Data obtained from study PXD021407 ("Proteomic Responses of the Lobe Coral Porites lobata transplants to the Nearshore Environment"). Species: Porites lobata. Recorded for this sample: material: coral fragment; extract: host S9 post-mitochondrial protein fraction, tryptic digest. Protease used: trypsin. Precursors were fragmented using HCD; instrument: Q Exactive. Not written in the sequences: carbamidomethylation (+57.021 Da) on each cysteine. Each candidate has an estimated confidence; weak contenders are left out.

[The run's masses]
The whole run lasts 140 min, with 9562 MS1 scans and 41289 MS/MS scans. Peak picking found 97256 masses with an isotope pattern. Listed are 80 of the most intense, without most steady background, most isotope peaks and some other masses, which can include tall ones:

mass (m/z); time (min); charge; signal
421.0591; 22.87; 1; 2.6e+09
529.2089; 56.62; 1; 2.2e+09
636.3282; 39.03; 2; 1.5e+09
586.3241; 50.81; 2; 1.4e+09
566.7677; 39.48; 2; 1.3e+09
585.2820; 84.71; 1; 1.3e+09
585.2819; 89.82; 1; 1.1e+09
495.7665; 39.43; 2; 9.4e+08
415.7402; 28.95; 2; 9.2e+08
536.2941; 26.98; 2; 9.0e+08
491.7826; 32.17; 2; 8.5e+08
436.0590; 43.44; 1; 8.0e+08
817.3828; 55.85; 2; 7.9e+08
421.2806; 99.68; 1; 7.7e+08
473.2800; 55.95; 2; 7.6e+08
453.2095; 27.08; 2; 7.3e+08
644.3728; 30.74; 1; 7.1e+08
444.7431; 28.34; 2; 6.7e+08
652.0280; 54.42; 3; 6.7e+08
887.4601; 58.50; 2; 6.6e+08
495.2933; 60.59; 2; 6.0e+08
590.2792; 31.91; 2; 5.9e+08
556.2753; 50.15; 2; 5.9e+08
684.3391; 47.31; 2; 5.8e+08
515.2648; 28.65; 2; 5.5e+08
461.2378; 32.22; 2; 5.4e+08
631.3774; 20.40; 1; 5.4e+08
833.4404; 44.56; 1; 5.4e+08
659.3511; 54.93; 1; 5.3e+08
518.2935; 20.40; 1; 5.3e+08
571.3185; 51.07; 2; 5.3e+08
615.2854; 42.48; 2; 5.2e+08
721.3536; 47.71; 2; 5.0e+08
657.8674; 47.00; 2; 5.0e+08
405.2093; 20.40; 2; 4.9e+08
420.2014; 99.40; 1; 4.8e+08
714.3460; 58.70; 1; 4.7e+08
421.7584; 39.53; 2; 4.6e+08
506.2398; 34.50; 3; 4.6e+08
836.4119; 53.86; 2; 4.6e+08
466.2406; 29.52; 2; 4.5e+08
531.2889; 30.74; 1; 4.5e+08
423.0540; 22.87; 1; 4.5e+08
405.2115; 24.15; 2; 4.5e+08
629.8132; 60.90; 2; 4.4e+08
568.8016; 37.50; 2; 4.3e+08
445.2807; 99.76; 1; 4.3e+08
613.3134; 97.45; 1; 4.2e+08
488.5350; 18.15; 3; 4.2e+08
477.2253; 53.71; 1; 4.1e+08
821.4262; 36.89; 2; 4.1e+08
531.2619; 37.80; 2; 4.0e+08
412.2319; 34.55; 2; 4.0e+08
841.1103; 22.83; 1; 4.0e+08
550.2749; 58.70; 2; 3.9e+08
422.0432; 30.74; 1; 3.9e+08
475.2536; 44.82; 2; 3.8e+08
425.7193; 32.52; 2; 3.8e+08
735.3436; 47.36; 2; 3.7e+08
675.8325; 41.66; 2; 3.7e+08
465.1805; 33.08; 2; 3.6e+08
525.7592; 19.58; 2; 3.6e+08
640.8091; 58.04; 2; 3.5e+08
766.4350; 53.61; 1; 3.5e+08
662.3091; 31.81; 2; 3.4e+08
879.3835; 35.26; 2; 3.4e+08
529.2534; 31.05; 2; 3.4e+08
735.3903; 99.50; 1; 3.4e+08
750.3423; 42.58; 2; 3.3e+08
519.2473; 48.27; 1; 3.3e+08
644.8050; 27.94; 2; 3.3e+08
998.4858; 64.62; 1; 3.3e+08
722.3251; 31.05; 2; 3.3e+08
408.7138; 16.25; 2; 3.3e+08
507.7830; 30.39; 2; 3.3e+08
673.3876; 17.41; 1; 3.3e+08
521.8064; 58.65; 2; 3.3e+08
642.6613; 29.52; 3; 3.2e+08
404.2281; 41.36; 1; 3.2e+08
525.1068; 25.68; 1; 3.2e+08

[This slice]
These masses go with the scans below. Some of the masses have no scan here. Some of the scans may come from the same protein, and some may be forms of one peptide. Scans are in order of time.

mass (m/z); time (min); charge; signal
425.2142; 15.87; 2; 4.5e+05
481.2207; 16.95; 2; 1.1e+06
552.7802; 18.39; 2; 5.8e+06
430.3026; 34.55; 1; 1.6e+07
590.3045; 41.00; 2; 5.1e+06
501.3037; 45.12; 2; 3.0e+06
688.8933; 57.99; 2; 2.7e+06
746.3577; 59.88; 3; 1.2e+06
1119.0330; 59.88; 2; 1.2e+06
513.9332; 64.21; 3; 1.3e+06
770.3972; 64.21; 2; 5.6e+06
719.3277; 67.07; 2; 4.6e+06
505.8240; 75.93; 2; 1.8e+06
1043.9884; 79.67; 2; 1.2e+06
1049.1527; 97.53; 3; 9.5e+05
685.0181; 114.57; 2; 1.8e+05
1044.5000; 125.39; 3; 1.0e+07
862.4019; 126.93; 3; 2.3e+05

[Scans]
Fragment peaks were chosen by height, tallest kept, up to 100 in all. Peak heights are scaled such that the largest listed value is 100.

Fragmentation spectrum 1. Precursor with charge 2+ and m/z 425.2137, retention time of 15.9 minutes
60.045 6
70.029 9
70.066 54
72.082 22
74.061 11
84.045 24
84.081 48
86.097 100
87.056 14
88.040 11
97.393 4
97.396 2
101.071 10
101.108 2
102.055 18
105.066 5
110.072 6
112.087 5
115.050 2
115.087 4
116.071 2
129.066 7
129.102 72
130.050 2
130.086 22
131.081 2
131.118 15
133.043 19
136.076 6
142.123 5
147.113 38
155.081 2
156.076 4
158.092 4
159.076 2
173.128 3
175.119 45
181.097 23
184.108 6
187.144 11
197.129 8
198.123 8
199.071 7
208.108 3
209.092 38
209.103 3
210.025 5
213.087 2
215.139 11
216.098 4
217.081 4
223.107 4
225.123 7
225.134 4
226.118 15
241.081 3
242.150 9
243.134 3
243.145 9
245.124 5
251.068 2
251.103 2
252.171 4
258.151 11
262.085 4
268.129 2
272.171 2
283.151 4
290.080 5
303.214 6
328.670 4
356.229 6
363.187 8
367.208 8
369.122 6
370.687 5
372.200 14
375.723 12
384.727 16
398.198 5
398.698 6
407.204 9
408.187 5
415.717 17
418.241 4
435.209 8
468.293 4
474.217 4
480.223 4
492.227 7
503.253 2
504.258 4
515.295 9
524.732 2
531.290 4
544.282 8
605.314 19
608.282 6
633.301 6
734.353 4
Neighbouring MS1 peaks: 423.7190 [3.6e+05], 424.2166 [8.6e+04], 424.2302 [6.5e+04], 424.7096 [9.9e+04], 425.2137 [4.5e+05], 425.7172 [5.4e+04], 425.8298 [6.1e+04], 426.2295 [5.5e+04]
Fragment ions: none made
Candidate: none found

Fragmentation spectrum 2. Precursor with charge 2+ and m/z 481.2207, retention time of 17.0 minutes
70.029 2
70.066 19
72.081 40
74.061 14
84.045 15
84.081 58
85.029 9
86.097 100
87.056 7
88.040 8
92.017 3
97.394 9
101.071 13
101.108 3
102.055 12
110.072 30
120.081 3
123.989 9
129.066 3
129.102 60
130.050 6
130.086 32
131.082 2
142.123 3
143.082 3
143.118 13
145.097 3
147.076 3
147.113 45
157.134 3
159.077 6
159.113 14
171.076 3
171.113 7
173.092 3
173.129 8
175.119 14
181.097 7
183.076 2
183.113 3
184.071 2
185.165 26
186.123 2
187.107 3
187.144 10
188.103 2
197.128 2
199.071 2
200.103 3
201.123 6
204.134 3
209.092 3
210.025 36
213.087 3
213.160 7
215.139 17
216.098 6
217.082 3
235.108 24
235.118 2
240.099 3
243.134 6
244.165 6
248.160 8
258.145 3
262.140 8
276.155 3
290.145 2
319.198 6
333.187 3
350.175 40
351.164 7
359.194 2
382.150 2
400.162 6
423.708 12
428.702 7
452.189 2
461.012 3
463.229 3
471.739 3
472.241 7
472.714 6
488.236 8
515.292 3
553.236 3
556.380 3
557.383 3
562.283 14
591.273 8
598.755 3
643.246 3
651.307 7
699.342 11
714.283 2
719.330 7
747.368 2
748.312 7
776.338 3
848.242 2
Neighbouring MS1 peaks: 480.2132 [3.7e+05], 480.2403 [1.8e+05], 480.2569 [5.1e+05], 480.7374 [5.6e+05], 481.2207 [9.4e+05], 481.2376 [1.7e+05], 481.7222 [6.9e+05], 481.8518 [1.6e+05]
Fragment ions:
147.113  y1 +K
248.160  y2 +T
319.198  y3 +A
562.283  y5 +NE
699.342  y6 +H
350.175  y6++
423.708  y7++ +F
400.162  b3 +DFH
643.246  b5 +NE
714.283  b6 +A
129.102  y1-H2O
130.086  y1-NH3
382.150  b3-H2O
88.040  a1
235.108  a2
472.714  p-NH3++
452.189  internal HNEA
74.061  immonium T
84.045  immonium E-H2O
84.081  immonium K-NH3
87.056  immonium N
101.108  immonium K
102.055  immonium E
110.072  immonium H
120.081  immonium F
Candidate: DFHNEATK (0.80) / another sequence or form (0.20)
Protein: Piwi-like protein 1 (PLOB_00002431, A0ABN8Q6Q0), if the peptide is right

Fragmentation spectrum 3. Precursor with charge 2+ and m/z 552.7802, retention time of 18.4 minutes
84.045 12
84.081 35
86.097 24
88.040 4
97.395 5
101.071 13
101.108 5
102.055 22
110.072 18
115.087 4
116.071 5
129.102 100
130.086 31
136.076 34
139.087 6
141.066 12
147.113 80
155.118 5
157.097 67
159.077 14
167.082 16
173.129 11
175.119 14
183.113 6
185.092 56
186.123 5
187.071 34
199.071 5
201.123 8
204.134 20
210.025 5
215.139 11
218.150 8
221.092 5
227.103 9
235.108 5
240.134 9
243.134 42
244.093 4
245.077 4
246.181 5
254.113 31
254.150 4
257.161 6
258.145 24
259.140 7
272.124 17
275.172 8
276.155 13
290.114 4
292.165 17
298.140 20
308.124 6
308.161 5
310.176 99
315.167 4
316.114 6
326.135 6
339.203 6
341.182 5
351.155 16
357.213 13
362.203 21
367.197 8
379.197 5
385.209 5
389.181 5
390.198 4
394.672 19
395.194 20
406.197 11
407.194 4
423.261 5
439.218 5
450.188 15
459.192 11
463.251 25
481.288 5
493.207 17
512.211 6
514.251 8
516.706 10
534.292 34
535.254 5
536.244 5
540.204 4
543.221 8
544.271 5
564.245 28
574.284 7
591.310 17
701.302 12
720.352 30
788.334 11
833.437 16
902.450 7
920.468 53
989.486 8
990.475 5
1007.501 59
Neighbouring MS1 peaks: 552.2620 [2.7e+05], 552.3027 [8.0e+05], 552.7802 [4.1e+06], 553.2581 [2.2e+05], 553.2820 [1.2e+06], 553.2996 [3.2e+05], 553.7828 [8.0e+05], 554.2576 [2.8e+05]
Fragment ions:
147.113  y1 +K
275.172  y2 +Q
362.203  y3 +S
463.251  y4 +T
591.310  y5 +Q
720.352  y6 +E
833.437  y7 +L
920.468  y8 +S
1007.501  y9 +S
185.092  b2 +PS
272.124  b3 +S
385.209  b4 +L
514.251  b5 +E
129.102  y1-H2O
130.086  y1-NH3
257.161  y2-H2O
258.145  y2-NH3
574.284  y5-NH3
902.450  y8-H2O
989.486  y9-H2O
990.475  y9-NH3
167.082  b2-H2O
254.113  b3-H2O
367.197  b4-H2O
157.097  a2
357.213  a4
544.271  p-NH3++
84.045  immonium E-H2O
84.081  immonium K-NH3
86.097  immonium L/I
101.071  immonium Q
101.108  immonium K
102.055  immonium E
Candidate: PSSLEQTSQK (0.99)
Protein: Ferric-chelate reductase 1 (PLOB_00012171, A0ABN8QYZ2)

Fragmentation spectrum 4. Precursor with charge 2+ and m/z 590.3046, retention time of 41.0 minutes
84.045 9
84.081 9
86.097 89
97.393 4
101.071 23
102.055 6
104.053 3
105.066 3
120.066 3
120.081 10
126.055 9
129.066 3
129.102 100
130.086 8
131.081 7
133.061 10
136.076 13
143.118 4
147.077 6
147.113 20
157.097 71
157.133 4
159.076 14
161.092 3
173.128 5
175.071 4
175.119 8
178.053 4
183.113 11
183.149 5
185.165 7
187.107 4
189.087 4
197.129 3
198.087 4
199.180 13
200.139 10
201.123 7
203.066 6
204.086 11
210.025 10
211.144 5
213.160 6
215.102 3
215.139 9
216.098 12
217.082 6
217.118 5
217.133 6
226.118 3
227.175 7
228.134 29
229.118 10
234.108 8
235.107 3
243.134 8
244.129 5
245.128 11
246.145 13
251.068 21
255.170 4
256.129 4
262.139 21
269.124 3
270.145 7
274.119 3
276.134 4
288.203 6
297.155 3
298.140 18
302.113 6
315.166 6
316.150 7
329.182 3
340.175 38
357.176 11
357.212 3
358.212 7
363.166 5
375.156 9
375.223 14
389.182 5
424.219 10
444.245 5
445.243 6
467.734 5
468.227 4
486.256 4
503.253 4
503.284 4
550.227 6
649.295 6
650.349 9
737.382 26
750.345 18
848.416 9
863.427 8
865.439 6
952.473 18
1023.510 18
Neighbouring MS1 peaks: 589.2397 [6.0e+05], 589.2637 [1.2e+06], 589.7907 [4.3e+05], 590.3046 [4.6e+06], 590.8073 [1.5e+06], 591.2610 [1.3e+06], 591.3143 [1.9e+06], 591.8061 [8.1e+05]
Fragment ions:
147.113  y1 +K
262.139  y2 +D
375.223  y3 +I
503.284  y4 +Q
650.349  y5 +F
737.382  y6 +S
865.439  y7 +Q
952.473  y8 +S
1023.510  y9 +A
157.097  b2 +GV
228.134  b3 +A
315.166  b4 +S
130.086  y1-NH3
244.129  y2-H2O
357.212  y3-H2O
486.256  y4-NH3
848.416  y7-NH3
424.219  y7-H2O++
467.734  y8-H2O++
468.227  y8-NH3++
503.253  y9-H2O++
297.155  b4-H2O
129.102  a2
200.139  a3
131.081  internal AS-CO
159.076  internal AS
198.087  internal SQ-H2O
201.123  internal ID-CO
216.098  internal SQ
229.118  internal ID
235.107  internal SF
276.134  internal FQ
357.176  internal QID
363.166  internal QSF
84.045  immonium Q-NH3
84.081  immonium K-NH3
86.097  immonium L/I
101.071  immonium Q
120.081  immonium F
Candidate: GVASQSFQIDK (0.99)
Protein: Ferric-chelate reductase 1 (PLOB_00012171, A0ABN8QYZ2)

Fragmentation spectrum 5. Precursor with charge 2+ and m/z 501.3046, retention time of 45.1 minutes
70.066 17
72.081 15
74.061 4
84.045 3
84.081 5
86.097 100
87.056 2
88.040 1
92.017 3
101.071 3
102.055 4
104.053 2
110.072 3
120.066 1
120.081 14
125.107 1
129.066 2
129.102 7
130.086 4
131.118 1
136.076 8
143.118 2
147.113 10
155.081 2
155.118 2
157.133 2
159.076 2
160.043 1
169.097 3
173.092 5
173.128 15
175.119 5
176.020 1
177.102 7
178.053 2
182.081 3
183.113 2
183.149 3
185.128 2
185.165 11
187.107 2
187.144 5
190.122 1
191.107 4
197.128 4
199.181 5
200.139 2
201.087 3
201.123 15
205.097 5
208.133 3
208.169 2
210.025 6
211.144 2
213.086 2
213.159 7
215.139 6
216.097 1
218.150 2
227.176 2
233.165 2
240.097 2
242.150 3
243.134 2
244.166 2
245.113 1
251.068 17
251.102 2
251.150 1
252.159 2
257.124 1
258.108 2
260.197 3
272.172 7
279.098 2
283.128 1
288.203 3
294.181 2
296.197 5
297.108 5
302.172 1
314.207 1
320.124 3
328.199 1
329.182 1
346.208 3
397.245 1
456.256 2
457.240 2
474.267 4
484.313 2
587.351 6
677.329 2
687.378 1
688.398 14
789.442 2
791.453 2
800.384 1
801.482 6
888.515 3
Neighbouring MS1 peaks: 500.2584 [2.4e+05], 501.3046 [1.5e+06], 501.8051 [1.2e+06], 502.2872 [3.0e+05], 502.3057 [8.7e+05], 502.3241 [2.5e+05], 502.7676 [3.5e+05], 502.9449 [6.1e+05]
Fragment ions:
147.113  y1 +K
218.150  y2 +A
346.208  y3 +Q
474.267  y4 +Q
587.351  y5 +L
294.181  y5++
688.398  y6 +T
801.482  y7 +I
888.515  y8 +S
201.123  b2 +LS
314.207  b3 +I
129.102  y1-H2O
130.086  y1-NH3
200.139  y2-H2O
328.199  y3-H2O
329.182  y3-NH3
456.256  y4-H2O
457.240  y4-NH3
183.113  b2-H2O
296.197  b3-H2O
397.245  b4-H2O
173.128  a2
187.144  internal IT-CO
197.128  internal IT-H2O
215.139  internal IT
242.150  internal LQ
257.124  internal QQ
302.172  internal SIT
74.061  immonium T
84.045  immonium Q-NH3
84.081  immonium K-NH3
86.097  immonium L/I
101.071  immonium Q
Candidate: LSITLQQAK (0.99)
Protein: Toll-interacting protein (PLOB_00002798, A0ABN8N581)

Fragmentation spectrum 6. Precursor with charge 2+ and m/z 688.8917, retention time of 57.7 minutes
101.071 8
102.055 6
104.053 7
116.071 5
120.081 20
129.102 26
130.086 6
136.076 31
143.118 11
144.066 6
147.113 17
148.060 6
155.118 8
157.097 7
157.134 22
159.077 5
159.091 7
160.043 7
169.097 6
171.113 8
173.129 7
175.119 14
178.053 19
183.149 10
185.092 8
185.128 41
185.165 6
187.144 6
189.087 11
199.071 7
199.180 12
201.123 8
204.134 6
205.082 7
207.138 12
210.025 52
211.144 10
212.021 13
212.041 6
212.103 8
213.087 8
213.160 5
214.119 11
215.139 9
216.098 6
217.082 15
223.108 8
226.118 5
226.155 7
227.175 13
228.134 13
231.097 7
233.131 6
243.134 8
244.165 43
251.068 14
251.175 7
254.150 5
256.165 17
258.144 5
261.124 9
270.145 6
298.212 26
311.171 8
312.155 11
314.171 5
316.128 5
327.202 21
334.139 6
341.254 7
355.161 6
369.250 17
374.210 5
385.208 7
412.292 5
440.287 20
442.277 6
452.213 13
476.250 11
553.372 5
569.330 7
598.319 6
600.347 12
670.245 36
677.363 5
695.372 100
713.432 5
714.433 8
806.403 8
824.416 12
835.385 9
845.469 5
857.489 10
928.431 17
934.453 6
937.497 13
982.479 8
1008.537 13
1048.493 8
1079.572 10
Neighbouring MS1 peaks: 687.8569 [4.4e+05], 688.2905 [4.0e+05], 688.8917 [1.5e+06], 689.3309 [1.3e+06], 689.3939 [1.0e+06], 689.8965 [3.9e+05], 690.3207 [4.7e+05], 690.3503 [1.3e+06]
Fragment ions: none made
Candidate: not identified

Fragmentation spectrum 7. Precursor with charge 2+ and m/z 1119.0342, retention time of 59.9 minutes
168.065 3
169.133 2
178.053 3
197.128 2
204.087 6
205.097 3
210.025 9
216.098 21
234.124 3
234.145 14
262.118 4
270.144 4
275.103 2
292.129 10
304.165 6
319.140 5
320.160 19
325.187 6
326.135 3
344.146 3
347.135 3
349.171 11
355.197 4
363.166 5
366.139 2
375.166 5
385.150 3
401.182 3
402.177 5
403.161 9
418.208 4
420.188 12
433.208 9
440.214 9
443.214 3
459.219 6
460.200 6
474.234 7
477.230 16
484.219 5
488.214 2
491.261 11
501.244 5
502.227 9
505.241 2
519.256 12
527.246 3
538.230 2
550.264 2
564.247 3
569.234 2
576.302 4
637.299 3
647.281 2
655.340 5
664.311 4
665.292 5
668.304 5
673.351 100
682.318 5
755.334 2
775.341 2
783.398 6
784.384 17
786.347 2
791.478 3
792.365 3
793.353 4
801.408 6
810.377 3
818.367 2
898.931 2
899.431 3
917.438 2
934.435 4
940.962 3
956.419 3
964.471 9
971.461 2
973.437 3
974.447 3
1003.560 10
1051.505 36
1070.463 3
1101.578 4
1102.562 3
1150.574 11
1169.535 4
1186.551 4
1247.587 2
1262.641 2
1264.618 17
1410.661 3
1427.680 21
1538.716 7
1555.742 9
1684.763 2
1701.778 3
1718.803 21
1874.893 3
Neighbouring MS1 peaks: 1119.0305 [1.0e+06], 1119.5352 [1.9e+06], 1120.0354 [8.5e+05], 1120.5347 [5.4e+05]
Fragment ions:
234.145  y2 +SK
349.171  y3 +D
477.230  y4 +Q
576.302  y5 +V
673.351  y6 +P
801.408  y7 +Q
964.471  y8 +Y
1051.505  y9 +S
1150.574  y10 +V
1264.618  y11 +N
1427.680  y12 +Y
1555.742  y13 +Q
1718.803  y14 +Y
1874.893  y16 +GV
216.098  b2 +TN
363.166  b3 +F
420.188  b4 +G
519.256  b5 +V
682.318  b6 +Y
810.377  b7 +Q
973.437  b8 +Y
1186.551  b10 +NV
459.219  y4-H2O
460.200  y4-NH3
655.340  y6-H2O
783.398  y7-H2O
784.384  y7-NH3
1247.587  y11-NH3
1410.661  y12-NH3
1538.716  y13-NH3
1701.778  y14-NH3
402.177  b4-H2O
403.161  b4-NH3
501.244  b5-H2O
502.227  b5-NH3
664.311  b6-H2O
665.292  b6-NH3
792.365  b7-H2O
793.353  b7-NH3
956.419  b8-NH3
1070.463  b9-NH3
1169.535  b10-NH3
491.261  a5
169.133  internal PV-CO
197.128  internal PV
205.097  internal FG
234.124  internal NF-CO
262.118  internal NF
292.129  internal YQ
304.165  internal FGV
319.140  internal NFG
320.160  internal GVY
325.187  internal QPV
418.208  internal NFGV
440.214  internal PVQD
505.241  internal QYNV
527.246  internal PVQDS
569.234  internal YQYN
974.447  b8 13C
Candidate: TNFGVYQYNVSYQPVQDSK (0.99)
Protein: Piwi-like protein 1 (PLOB_00002431, A0ABN8Q6Q0)

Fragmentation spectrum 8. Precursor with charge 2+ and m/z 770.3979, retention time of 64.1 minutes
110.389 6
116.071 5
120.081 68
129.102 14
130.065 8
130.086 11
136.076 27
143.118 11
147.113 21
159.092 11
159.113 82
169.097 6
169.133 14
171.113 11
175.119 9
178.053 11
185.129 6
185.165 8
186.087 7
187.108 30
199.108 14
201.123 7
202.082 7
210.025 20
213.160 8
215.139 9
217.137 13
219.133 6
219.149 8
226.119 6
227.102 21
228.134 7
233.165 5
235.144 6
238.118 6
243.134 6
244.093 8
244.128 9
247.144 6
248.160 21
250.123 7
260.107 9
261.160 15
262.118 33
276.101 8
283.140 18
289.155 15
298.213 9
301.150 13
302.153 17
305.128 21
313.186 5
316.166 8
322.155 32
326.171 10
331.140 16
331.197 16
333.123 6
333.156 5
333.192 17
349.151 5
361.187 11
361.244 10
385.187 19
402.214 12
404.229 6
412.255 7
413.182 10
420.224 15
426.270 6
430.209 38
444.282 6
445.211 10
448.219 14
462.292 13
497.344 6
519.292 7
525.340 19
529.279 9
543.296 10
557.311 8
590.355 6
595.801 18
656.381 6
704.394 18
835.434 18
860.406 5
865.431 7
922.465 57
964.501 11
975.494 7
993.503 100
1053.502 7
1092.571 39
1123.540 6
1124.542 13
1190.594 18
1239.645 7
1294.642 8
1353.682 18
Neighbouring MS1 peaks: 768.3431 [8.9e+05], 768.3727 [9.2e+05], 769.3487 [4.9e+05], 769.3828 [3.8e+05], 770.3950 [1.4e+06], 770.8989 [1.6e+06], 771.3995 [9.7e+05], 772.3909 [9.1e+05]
Fragment ions:
147.113  y1 +K
248.160  y2 +T
361.244  y3 +L
462.292  y4 +T
590.355  y5 +Q
704.394  y6 +N
835.434  y7 +M
922.465  y8 +S
993.503  y9 +A
1092.571  y10 +V
1239.645  y11 +F
1353.682  y13 +GG
187.108  b2 +SV
244.128  b3 +G
301.150  b4 +G
448.219  b5 +F
129.102  y1-H2O
130.086  y1-NH3
444.282  y4-H2O
975.494  y9-H2O
169.097  b2-H2O
226.119  b3-H2O
283.140  b4-H2O
430.209  b5-H2O
529.279  b6-H2O
159.113  a2
420.224  a5
143.118  internal VA-CO
171.113  internal VA
215.139  internal TL
219.149  internal FV-CO
247.144  internal FV
262.118  internal GGF
333.123  internal SMN
361.187  internal VGGF
120.081  immonium F
Candidate: SVGGFVASMNQTLTK (0.99)
Protein: Piwi-like protein 1 (PLOB_00002431, A0ABN8Q6Q0)

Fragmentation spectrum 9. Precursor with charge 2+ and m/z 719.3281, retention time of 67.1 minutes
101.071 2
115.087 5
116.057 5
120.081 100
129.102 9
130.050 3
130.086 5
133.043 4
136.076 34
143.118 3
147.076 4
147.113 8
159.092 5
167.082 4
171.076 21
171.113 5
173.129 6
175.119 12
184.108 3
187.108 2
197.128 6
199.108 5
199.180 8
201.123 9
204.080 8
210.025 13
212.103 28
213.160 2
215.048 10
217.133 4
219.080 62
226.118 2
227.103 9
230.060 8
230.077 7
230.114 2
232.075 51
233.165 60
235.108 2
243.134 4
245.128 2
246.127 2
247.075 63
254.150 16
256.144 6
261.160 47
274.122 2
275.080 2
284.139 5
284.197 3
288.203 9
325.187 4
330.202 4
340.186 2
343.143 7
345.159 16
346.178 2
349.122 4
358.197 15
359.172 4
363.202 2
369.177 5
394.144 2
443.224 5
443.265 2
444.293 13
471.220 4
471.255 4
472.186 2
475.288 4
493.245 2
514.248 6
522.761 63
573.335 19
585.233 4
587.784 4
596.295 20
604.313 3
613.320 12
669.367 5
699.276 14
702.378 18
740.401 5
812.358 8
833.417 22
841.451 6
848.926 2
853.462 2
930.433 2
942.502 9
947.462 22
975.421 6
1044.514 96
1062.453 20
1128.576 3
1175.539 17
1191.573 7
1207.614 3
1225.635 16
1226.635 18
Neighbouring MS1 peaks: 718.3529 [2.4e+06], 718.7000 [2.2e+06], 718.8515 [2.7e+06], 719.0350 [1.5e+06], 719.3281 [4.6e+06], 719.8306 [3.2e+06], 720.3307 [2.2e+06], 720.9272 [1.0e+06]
Fragment ions:
175.119  y1 +R
288.203  y2 +I
444.293  y4 +GV
573.335  y5 +E
702.378  y6 +E
833.417  y7 +M
947.462  y8 +N
1044.514  y9 +P
522.761  y9++
1191.573  y10 +F
596.295  y10++
247.075  b2 +DM
394.144  b3 +F
930.433  y8-NH3
514.248  y9-NH3++
587.784  y10-NH3++
219.080  a2
184.108  internal PN-CO
212.103  internal PN
213.160  internal VI
217.133  internal FP-CO
245.128  internal FP
343.143  internal PNM
359.172  internal FPN
472.186  internal PNME
120.081  immonium F
Candidate: DMFPNMEEGVIR (0.99)
Protein: Toll-interacting protein (PLOB_00002798, A0ABN8N581)

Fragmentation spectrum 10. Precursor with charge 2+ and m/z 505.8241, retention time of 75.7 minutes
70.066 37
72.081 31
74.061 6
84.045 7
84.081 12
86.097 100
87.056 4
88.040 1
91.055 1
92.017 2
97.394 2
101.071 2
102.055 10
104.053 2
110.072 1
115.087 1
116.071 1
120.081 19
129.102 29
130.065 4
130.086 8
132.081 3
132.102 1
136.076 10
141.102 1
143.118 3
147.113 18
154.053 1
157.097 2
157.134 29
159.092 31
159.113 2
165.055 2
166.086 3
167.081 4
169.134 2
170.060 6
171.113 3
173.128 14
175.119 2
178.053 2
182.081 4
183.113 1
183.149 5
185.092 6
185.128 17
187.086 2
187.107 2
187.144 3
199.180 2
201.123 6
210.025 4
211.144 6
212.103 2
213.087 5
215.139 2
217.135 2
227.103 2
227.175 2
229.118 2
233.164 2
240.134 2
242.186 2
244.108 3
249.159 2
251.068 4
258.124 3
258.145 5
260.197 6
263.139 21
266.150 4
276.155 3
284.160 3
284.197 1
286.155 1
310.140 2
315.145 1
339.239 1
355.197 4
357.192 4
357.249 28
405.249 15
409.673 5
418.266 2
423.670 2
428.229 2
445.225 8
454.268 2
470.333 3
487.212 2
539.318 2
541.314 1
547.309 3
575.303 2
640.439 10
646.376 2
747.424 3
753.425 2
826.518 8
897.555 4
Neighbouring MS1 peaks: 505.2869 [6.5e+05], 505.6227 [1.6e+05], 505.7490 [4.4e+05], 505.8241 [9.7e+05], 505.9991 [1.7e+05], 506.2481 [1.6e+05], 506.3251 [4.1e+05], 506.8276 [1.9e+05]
Fragment ions:
147.113  y1 +K
260.197  y2 +I
357.249  y3 +P
470.333  y4 +I
640.439  y6 +GL
826.518  y7 +W
897.555  y8 +A
185.128  b2 +IA
428.229  b4 +WG
541.314  b5 +L
129.102  y1-H2O
130.086  y1-NH3
242.186  y2-H2O
339.239  y3-H2O
405.249  y7-NH3++
157.134  a2
143.118  internal GL-CO
171.113  internal GL
183.149  internal IP-CO
199.180  internal LI-CO
211.144  internal IP
227.175  internal LI
244.108  internal WG
258.124  internal AW
284.197  internal GLI
315.145  internal AWG
357.192  internal WGL
70.066  immonium P
84.081  immonium K-NH3
86.097  immonium L/I
159.092  immonium W
Candidate: IAWGLIPIK (0.99)
Protein: Toll-interacting protein (PLOB_00002798, A0ABN8N581)

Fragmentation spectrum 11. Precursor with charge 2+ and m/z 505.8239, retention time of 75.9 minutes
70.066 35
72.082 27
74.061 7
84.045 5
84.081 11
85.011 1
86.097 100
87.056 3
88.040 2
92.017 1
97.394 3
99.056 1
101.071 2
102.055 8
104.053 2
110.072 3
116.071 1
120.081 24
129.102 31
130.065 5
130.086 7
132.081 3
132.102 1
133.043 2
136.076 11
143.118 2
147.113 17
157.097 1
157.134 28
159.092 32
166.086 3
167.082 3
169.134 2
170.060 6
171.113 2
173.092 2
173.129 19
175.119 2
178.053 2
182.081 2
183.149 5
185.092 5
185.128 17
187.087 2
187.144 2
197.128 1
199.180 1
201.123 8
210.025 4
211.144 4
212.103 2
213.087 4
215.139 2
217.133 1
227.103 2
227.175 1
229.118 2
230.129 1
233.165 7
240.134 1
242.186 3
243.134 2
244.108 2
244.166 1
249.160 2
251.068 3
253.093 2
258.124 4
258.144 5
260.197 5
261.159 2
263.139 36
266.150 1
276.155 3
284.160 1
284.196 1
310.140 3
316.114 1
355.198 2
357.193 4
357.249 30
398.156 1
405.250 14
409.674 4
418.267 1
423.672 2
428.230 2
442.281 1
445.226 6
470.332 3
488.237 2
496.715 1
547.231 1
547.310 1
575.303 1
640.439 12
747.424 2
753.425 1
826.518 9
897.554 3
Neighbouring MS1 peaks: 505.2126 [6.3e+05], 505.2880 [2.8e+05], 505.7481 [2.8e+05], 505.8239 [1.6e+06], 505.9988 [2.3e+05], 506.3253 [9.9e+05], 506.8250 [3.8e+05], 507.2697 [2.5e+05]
Same precursor as scan 10 and at about the same time. The peaks in common include that scan's b4, y1, y2, y3, y4, y6, y7 and y8.
Fragment ions:
147.113  y1 +K
260.197  y2 +I
357.249  y3 +P
470.332  y4 +I
640.439  y6 +GL
826.518  y7 +W
897.554  y8 +A
185.128  b2 +IA
428.230  b4 +WG
129.102  y1-H2O
130.086  y1-NH3
242.186  y2-H2O
405.250  y7-NH3++
157.134  a2
143.118  internal GL-CO
171.113  internal GL
183.149  internal IP-CO
199.180  internal LI-CO
211.144  internal IP
227.175  internal LI
230.129  internal AW-CO
244.108  internal WG
258.124  internal AW
284.196  internal GLI
357.193  internal WGL
70.066  immonium P
84.081  immonium K-NH3
86.097  immonium L/I
159.092  immonium W
Candidate: IAWGLIPIK (0.99)
Protein: Toll-interacting protein (PLOB_00002798, A0ABN8N581)

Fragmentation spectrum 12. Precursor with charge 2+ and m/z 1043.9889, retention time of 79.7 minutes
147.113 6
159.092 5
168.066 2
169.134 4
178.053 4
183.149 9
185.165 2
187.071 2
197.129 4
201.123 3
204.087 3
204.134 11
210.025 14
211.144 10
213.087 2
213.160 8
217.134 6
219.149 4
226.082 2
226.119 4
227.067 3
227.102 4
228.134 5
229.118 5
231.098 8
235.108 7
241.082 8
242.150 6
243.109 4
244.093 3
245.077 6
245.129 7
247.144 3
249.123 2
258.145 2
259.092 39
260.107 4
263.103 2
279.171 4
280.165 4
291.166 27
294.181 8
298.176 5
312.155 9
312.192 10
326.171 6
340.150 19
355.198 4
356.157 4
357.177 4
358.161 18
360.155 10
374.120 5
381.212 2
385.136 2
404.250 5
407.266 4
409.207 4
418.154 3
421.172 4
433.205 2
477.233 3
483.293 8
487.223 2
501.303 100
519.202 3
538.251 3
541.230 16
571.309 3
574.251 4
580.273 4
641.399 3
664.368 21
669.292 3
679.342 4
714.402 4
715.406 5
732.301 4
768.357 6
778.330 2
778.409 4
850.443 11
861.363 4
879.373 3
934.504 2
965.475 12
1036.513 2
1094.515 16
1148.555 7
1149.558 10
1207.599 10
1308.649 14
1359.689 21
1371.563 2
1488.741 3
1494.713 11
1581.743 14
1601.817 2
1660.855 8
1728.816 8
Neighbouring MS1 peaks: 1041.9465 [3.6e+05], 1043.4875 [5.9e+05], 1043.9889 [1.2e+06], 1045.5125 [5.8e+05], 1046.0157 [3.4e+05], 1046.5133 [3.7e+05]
Fragment ions:
147.113  y1 +K
204.134  y2 +G
291.166  y3 +S
404.250  y4 +L
501.303  y5 +P
664.368  y6 +Y
850.443  y7 +W
965.475  y8 +D
1094.515  y9 +E
1207.599  y10 +L
1308.649  y11 +T
1494.713  y13 +GE
1581.743  y14 +S
1728.816  y15 +F
259.092  b2 +EE
358.161  b3 +V
778.330  b7
879.373  b8 +T
483.293  y5-H2O
241.082  b2-H2O
340.150  b3-H2O
487.223  b4-H2O
574.251  b5-H2O
861.363  b8-H2O
231.098  a2
183.149  internal PL-CO
187.071  internal GE
201.123  internal LS
211.144  internal PL
219.149  internal VF-CO
227.067  internal ED-H2O
229.118  internal EV
235.108  internal FS
245.077  internal ED
247.144  internal VF
258.145  internal LSG
280.165  internal PLS-H2O
298.176  internal PLS
355.198  internal PLSG
421.172  internal FSGE
159.092  immonium W
Candidate: EEVFSGETLEDWYPLSGK picked at isotope +1 (0.99)
Protein: Toll-interacting protein (PLOB_00002798, A0ABN8N581)

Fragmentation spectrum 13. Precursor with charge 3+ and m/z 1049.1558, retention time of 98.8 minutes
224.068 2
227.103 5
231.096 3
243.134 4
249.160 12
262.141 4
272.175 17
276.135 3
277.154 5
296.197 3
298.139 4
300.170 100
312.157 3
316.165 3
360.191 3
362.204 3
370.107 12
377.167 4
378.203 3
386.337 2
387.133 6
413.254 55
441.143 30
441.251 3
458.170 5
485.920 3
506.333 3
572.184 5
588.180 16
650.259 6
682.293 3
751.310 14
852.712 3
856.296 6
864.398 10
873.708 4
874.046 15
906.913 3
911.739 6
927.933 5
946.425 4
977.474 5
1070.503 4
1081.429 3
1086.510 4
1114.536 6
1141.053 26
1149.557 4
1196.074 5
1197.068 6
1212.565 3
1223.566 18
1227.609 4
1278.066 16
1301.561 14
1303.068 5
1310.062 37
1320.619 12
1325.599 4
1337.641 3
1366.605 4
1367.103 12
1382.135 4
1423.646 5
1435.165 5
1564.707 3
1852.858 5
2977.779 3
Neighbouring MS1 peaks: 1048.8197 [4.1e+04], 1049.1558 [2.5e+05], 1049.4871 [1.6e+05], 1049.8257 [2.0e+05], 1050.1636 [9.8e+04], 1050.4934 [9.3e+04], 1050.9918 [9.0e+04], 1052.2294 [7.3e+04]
Fragment ions:
262.141  y2 +DK
377.167  y3 +D
650.259  y6 +SAD
751.310  y7 +T
864.398  y8 +I
977.474  y9 +L
1114.536  y10 +H
1310.062  y23++
1366.605  y24++ +L
300.170  b2 +LW
413.254  b3 +I
1227.609  b10
1278.066  y23-CH4SO++
1301.561  y23-NH3++
272.175  a2
227.103  internal PE
231.096  internal ET
1367.103  y24++ 13C
Candidate: LWILPETDQMM(ox)AQEEAQHLITSADDDK picked at isotope +1 (0.75) / LWILPETDQM(ox)MAQEEAQHLITSADDDK picked at isotope +1 (0.10) / another sequence or form (0.15)
The site of the modification is ambiguous.
Protein: EF-hand domain-containing protein (PLOB_00001009, A0ABN8N442)

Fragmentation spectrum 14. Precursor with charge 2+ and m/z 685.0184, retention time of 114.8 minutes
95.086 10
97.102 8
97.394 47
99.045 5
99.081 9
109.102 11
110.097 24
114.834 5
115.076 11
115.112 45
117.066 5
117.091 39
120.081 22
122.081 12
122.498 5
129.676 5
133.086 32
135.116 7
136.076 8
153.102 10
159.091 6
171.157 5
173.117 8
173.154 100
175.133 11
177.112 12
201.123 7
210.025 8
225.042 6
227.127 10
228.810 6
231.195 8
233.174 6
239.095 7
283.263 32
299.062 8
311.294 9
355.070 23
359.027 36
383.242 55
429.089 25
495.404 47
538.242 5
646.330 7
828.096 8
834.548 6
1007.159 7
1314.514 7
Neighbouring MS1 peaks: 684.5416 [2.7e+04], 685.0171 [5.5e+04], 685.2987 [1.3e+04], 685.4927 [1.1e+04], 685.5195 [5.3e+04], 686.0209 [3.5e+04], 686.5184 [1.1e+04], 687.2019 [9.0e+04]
Fragment ions: none made
Candidate: not identified

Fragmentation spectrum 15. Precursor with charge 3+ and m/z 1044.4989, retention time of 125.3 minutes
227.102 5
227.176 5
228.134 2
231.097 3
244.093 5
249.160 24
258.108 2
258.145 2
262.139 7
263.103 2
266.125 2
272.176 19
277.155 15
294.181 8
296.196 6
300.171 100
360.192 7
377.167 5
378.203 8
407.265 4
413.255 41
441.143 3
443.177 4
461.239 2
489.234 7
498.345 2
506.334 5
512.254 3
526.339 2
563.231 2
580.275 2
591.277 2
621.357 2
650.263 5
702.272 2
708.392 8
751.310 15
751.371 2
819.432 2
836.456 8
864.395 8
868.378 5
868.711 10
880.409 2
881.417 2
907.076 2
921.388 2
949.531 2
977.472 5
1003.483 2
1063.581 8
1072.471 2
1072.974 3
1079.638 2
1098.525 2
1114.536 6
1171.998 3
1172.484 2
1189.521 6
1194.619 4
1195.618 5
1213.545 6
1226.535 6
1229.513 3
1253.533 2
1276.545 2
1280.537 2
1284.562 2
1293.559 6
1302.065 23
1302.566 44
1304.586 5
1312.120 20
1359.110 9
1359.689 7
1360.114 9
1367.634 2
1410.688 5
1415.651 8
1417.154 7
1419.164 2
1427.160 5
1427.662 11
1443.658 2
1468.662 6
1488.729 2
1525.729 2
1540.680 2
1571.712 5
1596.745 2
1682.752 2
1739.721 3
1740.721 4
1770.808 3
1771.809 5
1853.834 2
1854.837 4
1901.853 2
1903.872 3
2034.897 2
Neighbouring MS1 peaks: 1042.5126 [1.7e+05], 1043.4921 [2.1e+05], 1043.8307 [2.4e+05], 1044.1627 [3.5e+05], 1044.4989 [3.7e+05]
Fragment ions:
262.139  y2 +DK
377.167  y3 +D
563.231  y5 +AD
650.263  y6 +S
751.310  y7 +T
864.395  y8 +I
977.472  y9 +L
1114.536  y10 +H
1571.712  y14
1770.808  y16 +AQ
1901.853  y17 +M
1253.533  y22++
1302.065  y23++ +P
300.171  b2 +LW
413.255  b3 +I
526.339  b4 +L
1682.752  y15-NH3
1072.471  y19-NH3++
1293.559  y23-NH3++
1367.634  b24-H2O++
272.176  a2
498.345  a4
227.102  internal PE
227.176  internal IL
231.097  internal ET
244.093  internal DQ
258.108  internal QE
266.125  internal QH
443.177  internal PETD
702.272  internal PETDQM
1072.974  y19-NH3++ 13C
1302.566  y23++ 13C
1771.809  y16 13C
Candidate: LWILPETDQMMAQEEAQHLITSADDDK picked at isotope +3 (0.90) / LWILPETDQ(deam)MMAQEEAQHLITSADDDK picked at isotope +2 (0.05)
The 1 Da shift has two readings: isotope or deamidation.
Protein: EF-hand domain-containing protein (PLOB_00001009, A0ABN8N442)

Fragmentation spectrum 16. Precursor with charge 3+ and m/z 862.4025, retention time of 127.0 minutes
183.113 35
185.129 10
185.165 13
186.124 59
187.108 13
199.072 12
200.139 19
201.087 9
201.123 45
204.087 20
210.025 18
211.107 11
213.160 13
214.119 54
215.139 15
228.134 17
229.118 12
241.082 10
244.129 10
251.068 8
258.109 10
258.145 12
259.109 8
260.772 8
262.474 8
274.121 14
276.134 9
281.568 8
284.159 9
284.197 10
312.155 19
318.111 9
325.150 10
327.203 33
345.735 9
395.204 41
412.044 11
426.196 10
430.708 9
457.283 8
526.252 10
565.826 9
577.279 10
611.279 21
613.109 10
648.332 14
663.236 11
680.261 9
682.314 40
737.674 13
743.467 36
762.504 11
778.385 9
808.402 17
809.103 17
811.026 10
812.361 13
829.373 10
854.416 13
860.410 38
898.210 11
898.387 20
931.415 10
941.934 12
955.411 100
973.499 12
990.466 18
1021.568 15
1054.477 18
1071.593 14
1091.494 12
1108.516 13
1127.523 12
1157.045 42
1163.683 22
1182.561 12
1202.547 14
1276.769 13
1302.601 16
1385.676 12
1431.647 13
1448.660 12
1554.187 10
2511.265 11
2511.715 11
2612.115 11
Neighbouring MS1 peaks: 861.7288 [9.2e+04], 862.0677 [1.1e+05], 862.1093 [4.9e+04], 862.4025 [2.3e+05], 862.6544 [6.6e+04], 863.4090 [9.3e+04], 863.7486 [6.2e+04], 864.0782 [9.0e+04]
Fragment ions:
395.204  y3 +YGR
611.279  y5 +TD
682.314  y6 +A
898.387  y8 +SE
955.411  y9 +G
1054.477  y10 +V
1302.601  y12 +TF
1431.647  y13 +E
941.934  y17++
1127.523  y20++ +EEI
201.123  b2 +LS
183.113  b2-H2O
312.155  b3-H2O
244.129  internal VGS
Candidate: LSEEEIVTNHETFVGSEATDYGR picked at isotope +2 (0.99)
Protein: EF-hand domain-containing protein (PLOB_00001009, A0ABN8N442)

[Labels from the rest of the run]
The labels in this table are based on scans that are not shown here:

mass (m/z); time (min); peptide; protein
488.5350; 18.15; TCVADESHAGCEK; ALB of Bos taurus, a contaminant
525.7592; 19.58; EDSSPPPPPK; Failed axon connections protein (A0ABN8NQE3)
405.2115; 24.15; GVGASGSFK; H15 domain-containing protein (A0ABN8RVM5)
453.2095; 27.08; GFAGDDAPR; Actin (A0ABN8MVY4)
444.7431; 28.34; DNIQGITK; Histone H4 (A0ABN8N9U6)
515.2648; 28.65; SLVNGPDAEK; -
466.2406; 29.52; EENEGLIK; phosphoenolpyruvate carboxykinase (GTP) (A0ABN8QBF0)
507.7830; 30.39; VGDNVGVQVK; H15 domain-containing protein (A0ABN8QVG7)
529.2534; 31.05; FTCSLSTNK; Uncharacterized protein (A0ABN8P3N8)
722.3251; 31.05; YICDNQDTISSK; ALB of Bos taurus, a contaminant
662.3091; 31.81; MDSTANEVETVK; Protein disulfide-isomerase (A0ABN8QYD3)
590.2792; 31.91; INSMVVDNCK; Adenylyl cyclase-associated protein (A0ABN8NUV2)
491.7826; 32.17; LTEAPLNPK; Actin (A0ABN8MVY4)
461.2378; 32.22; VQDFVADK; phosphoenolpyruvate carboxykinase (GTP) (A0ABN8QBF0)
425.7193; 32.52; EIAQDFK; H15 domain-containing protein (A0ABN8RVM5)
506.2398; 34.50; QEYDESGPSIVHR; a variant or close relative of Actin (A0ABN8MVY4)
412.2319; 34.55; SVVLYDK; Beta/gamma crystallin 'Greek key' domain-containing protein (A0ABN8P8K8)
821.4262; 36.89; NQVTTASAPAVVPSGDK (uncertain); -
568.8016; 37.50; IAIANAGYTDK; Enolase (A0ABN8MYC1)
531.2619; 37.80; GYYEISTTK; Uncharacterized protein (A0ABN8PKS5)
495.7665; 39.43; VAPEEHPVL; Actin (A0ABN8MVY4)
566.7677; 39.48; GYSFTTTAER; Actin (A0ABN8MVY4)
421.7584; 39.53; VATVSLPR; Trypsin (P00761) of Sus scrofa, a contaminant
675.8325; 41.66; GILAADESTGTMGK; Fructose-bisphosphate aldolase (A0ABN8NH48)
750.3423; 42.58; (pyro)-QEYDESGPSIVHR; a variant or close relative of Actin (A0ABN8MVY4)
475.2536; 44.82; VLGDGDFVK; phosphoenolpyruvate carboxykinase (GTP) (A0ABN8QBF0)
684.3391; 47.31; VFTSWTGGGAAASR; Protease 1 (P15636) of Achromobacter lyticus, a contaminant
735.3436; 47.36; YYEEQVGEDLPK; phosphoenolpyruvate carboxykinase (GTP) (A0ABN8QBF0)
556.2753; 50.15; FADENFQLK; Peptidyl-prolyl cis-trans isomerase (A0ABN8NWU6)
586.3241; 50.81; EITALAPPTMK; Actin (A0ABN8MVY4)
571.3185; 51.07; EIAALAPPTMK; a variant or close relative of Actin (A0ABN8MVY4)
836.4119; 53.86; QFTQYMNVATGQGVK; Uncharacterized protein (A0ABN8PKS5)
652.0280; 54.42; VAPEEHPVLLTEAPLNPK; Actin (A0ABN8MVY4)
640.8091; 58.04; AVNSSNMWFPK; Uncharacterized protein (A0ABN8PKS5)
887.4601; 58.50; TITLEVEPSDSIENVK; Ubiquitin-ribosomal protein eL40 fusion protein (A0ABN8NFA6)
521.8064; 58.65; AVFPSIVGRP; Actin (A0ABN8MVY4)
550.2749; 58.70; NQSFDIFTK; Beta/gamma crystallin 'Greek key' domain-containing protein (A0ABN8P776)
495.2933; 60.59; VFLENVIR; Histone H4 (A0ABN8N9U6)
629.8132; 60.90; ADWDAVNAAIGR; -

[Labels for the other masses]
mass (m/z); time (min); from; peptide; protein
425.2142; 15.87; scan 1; unlabelled; -
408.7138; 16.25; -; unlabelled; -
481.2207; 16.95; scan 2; DFHNEATK (uncertain); Piwi-like protein 1 (A0ABN8Q6Q0), if the peptide is right
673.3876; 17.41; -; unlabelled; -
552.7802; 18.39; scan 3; PSSLEQTSQK; Ferric-chelate reductase 1 (A0ABN8QYZ2)
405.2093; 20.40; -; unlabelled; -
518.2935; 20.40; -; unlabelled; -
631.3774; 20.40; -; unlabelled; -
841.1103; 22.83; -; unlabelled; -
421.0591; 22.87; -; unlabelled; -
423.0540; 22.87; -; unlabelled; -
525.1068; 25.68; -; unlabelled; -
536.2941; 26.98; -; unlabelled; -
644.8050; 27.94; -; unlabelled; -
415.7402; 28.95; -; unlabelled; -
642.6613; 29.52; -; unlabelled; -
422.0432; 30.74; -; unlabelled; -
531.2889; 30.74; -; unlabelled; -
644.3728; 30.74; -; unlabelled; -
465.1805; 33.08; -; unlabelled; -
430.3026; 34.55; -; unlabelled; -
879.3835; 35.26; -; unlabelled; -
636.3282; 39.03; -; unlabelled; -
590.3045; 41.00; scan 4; GVASQSFQIDK; Ferric-chelate reductase 1 (A0ABN8QYZ2)
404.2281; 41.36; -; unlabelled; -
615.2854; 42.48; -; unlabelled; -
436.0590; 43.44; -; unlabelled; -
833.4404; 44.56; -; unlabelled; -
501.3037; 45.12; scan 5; LSITLQQAK; Toll-interacting protein (A0ABN8N581)
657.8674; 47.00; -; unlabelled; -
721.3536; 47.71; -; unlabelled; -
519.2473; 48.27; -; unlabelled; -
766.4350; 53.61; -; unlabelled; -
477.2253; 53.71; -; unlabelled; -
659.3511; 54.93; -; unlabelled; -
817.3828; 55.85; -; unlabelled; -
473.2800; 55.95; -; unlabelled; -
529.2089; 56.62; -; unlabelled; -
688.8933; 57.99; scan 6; unlabelled; -
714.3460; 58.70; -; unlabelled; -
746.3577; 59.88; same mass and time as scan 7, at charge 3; TNFGVYQYNVSYQPVQDSK; Piwi-like protein 1 (A0ABN8Q6Q0)
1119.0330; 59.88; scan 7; TNFGVYQYNVSYQPVQDSK; Piwi-like protein 1 (A0ABN8Q6Q0)
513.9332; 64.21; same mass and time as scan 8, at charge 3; SVGGFVASMNQTLTK; Piwi-like protein 1 (A0ABN8Q6Q0)
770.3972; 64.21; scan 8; SVGGFVASMNQTLTK; Piwi-like protein 1 (A0ABN8Q6Q0)
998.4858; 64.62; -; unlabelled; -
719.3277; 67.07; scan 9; DMFPNMEEGVIR; Toll-interacting protein (A0ABN8N581)
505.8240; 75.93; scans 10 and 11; IAWGLIPIK; Toll-interacting protein (A0ABN8N581)
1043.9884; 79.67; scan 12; EEVFSGETLEDWYPLSGK picked at isotope +1; Toll-interacting protein (A0ABN8N581)
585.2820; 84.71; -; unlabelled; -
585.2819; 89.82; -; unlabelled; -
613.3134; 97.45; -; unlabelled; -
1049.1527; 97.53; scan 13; LWILPETDQMM(ox)AQEEAQHLITSADDDK picked at isotope +1 (site uncertain); EF-hand domain-containing protein (A0ABN8N442)
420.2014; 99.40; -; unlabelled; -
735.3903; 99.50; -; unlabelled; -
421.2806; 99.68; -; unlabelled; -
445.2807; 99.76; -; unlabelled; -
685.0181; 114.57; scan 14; unlabelled; -
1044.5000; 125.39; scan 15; LWILPETDQMMAQEEAQHLITSADDDK picked at isotope +3; EF-hand domain-containing protein (A0ABN8N442)
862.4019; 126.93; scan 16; LSEEEIVTNHETFVGSEATDYGR picked at isotope +2; EF-hand domain-containing protein (A0ABN8N442)

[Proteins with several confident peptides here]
- Scans 3 and 4: 2 peptides of Ferric-chelate reductase 1 (PLOB_00012171, A0ABN8QYZ2). These scans cover residues 210-220 and 499-508 of its 814 residues.
- Scans 5, 9, 10, 11 and 12: 4 peptides of Toll-interacting protein (PLOB_00002798, A0ABN8N581). These scans cover residues 47-55, 123-149 and 231-242 of its 265 residues.
- Scans 7 and 8: 2 peptides of Piwi-like protein 1 (PLOB_00002431, A0ABN8Q6Q0). These scans cover residues 131-149 and 653-667 of its 870 residues. Scan 2 may belong here too.
- Scans 13, 15 and 16: 2 peptides of EF-hand domain-containing protein (PLOB_00001009, A0ABN8N442). These scans cover residues 250-276 and 280-302 of its 310 residues.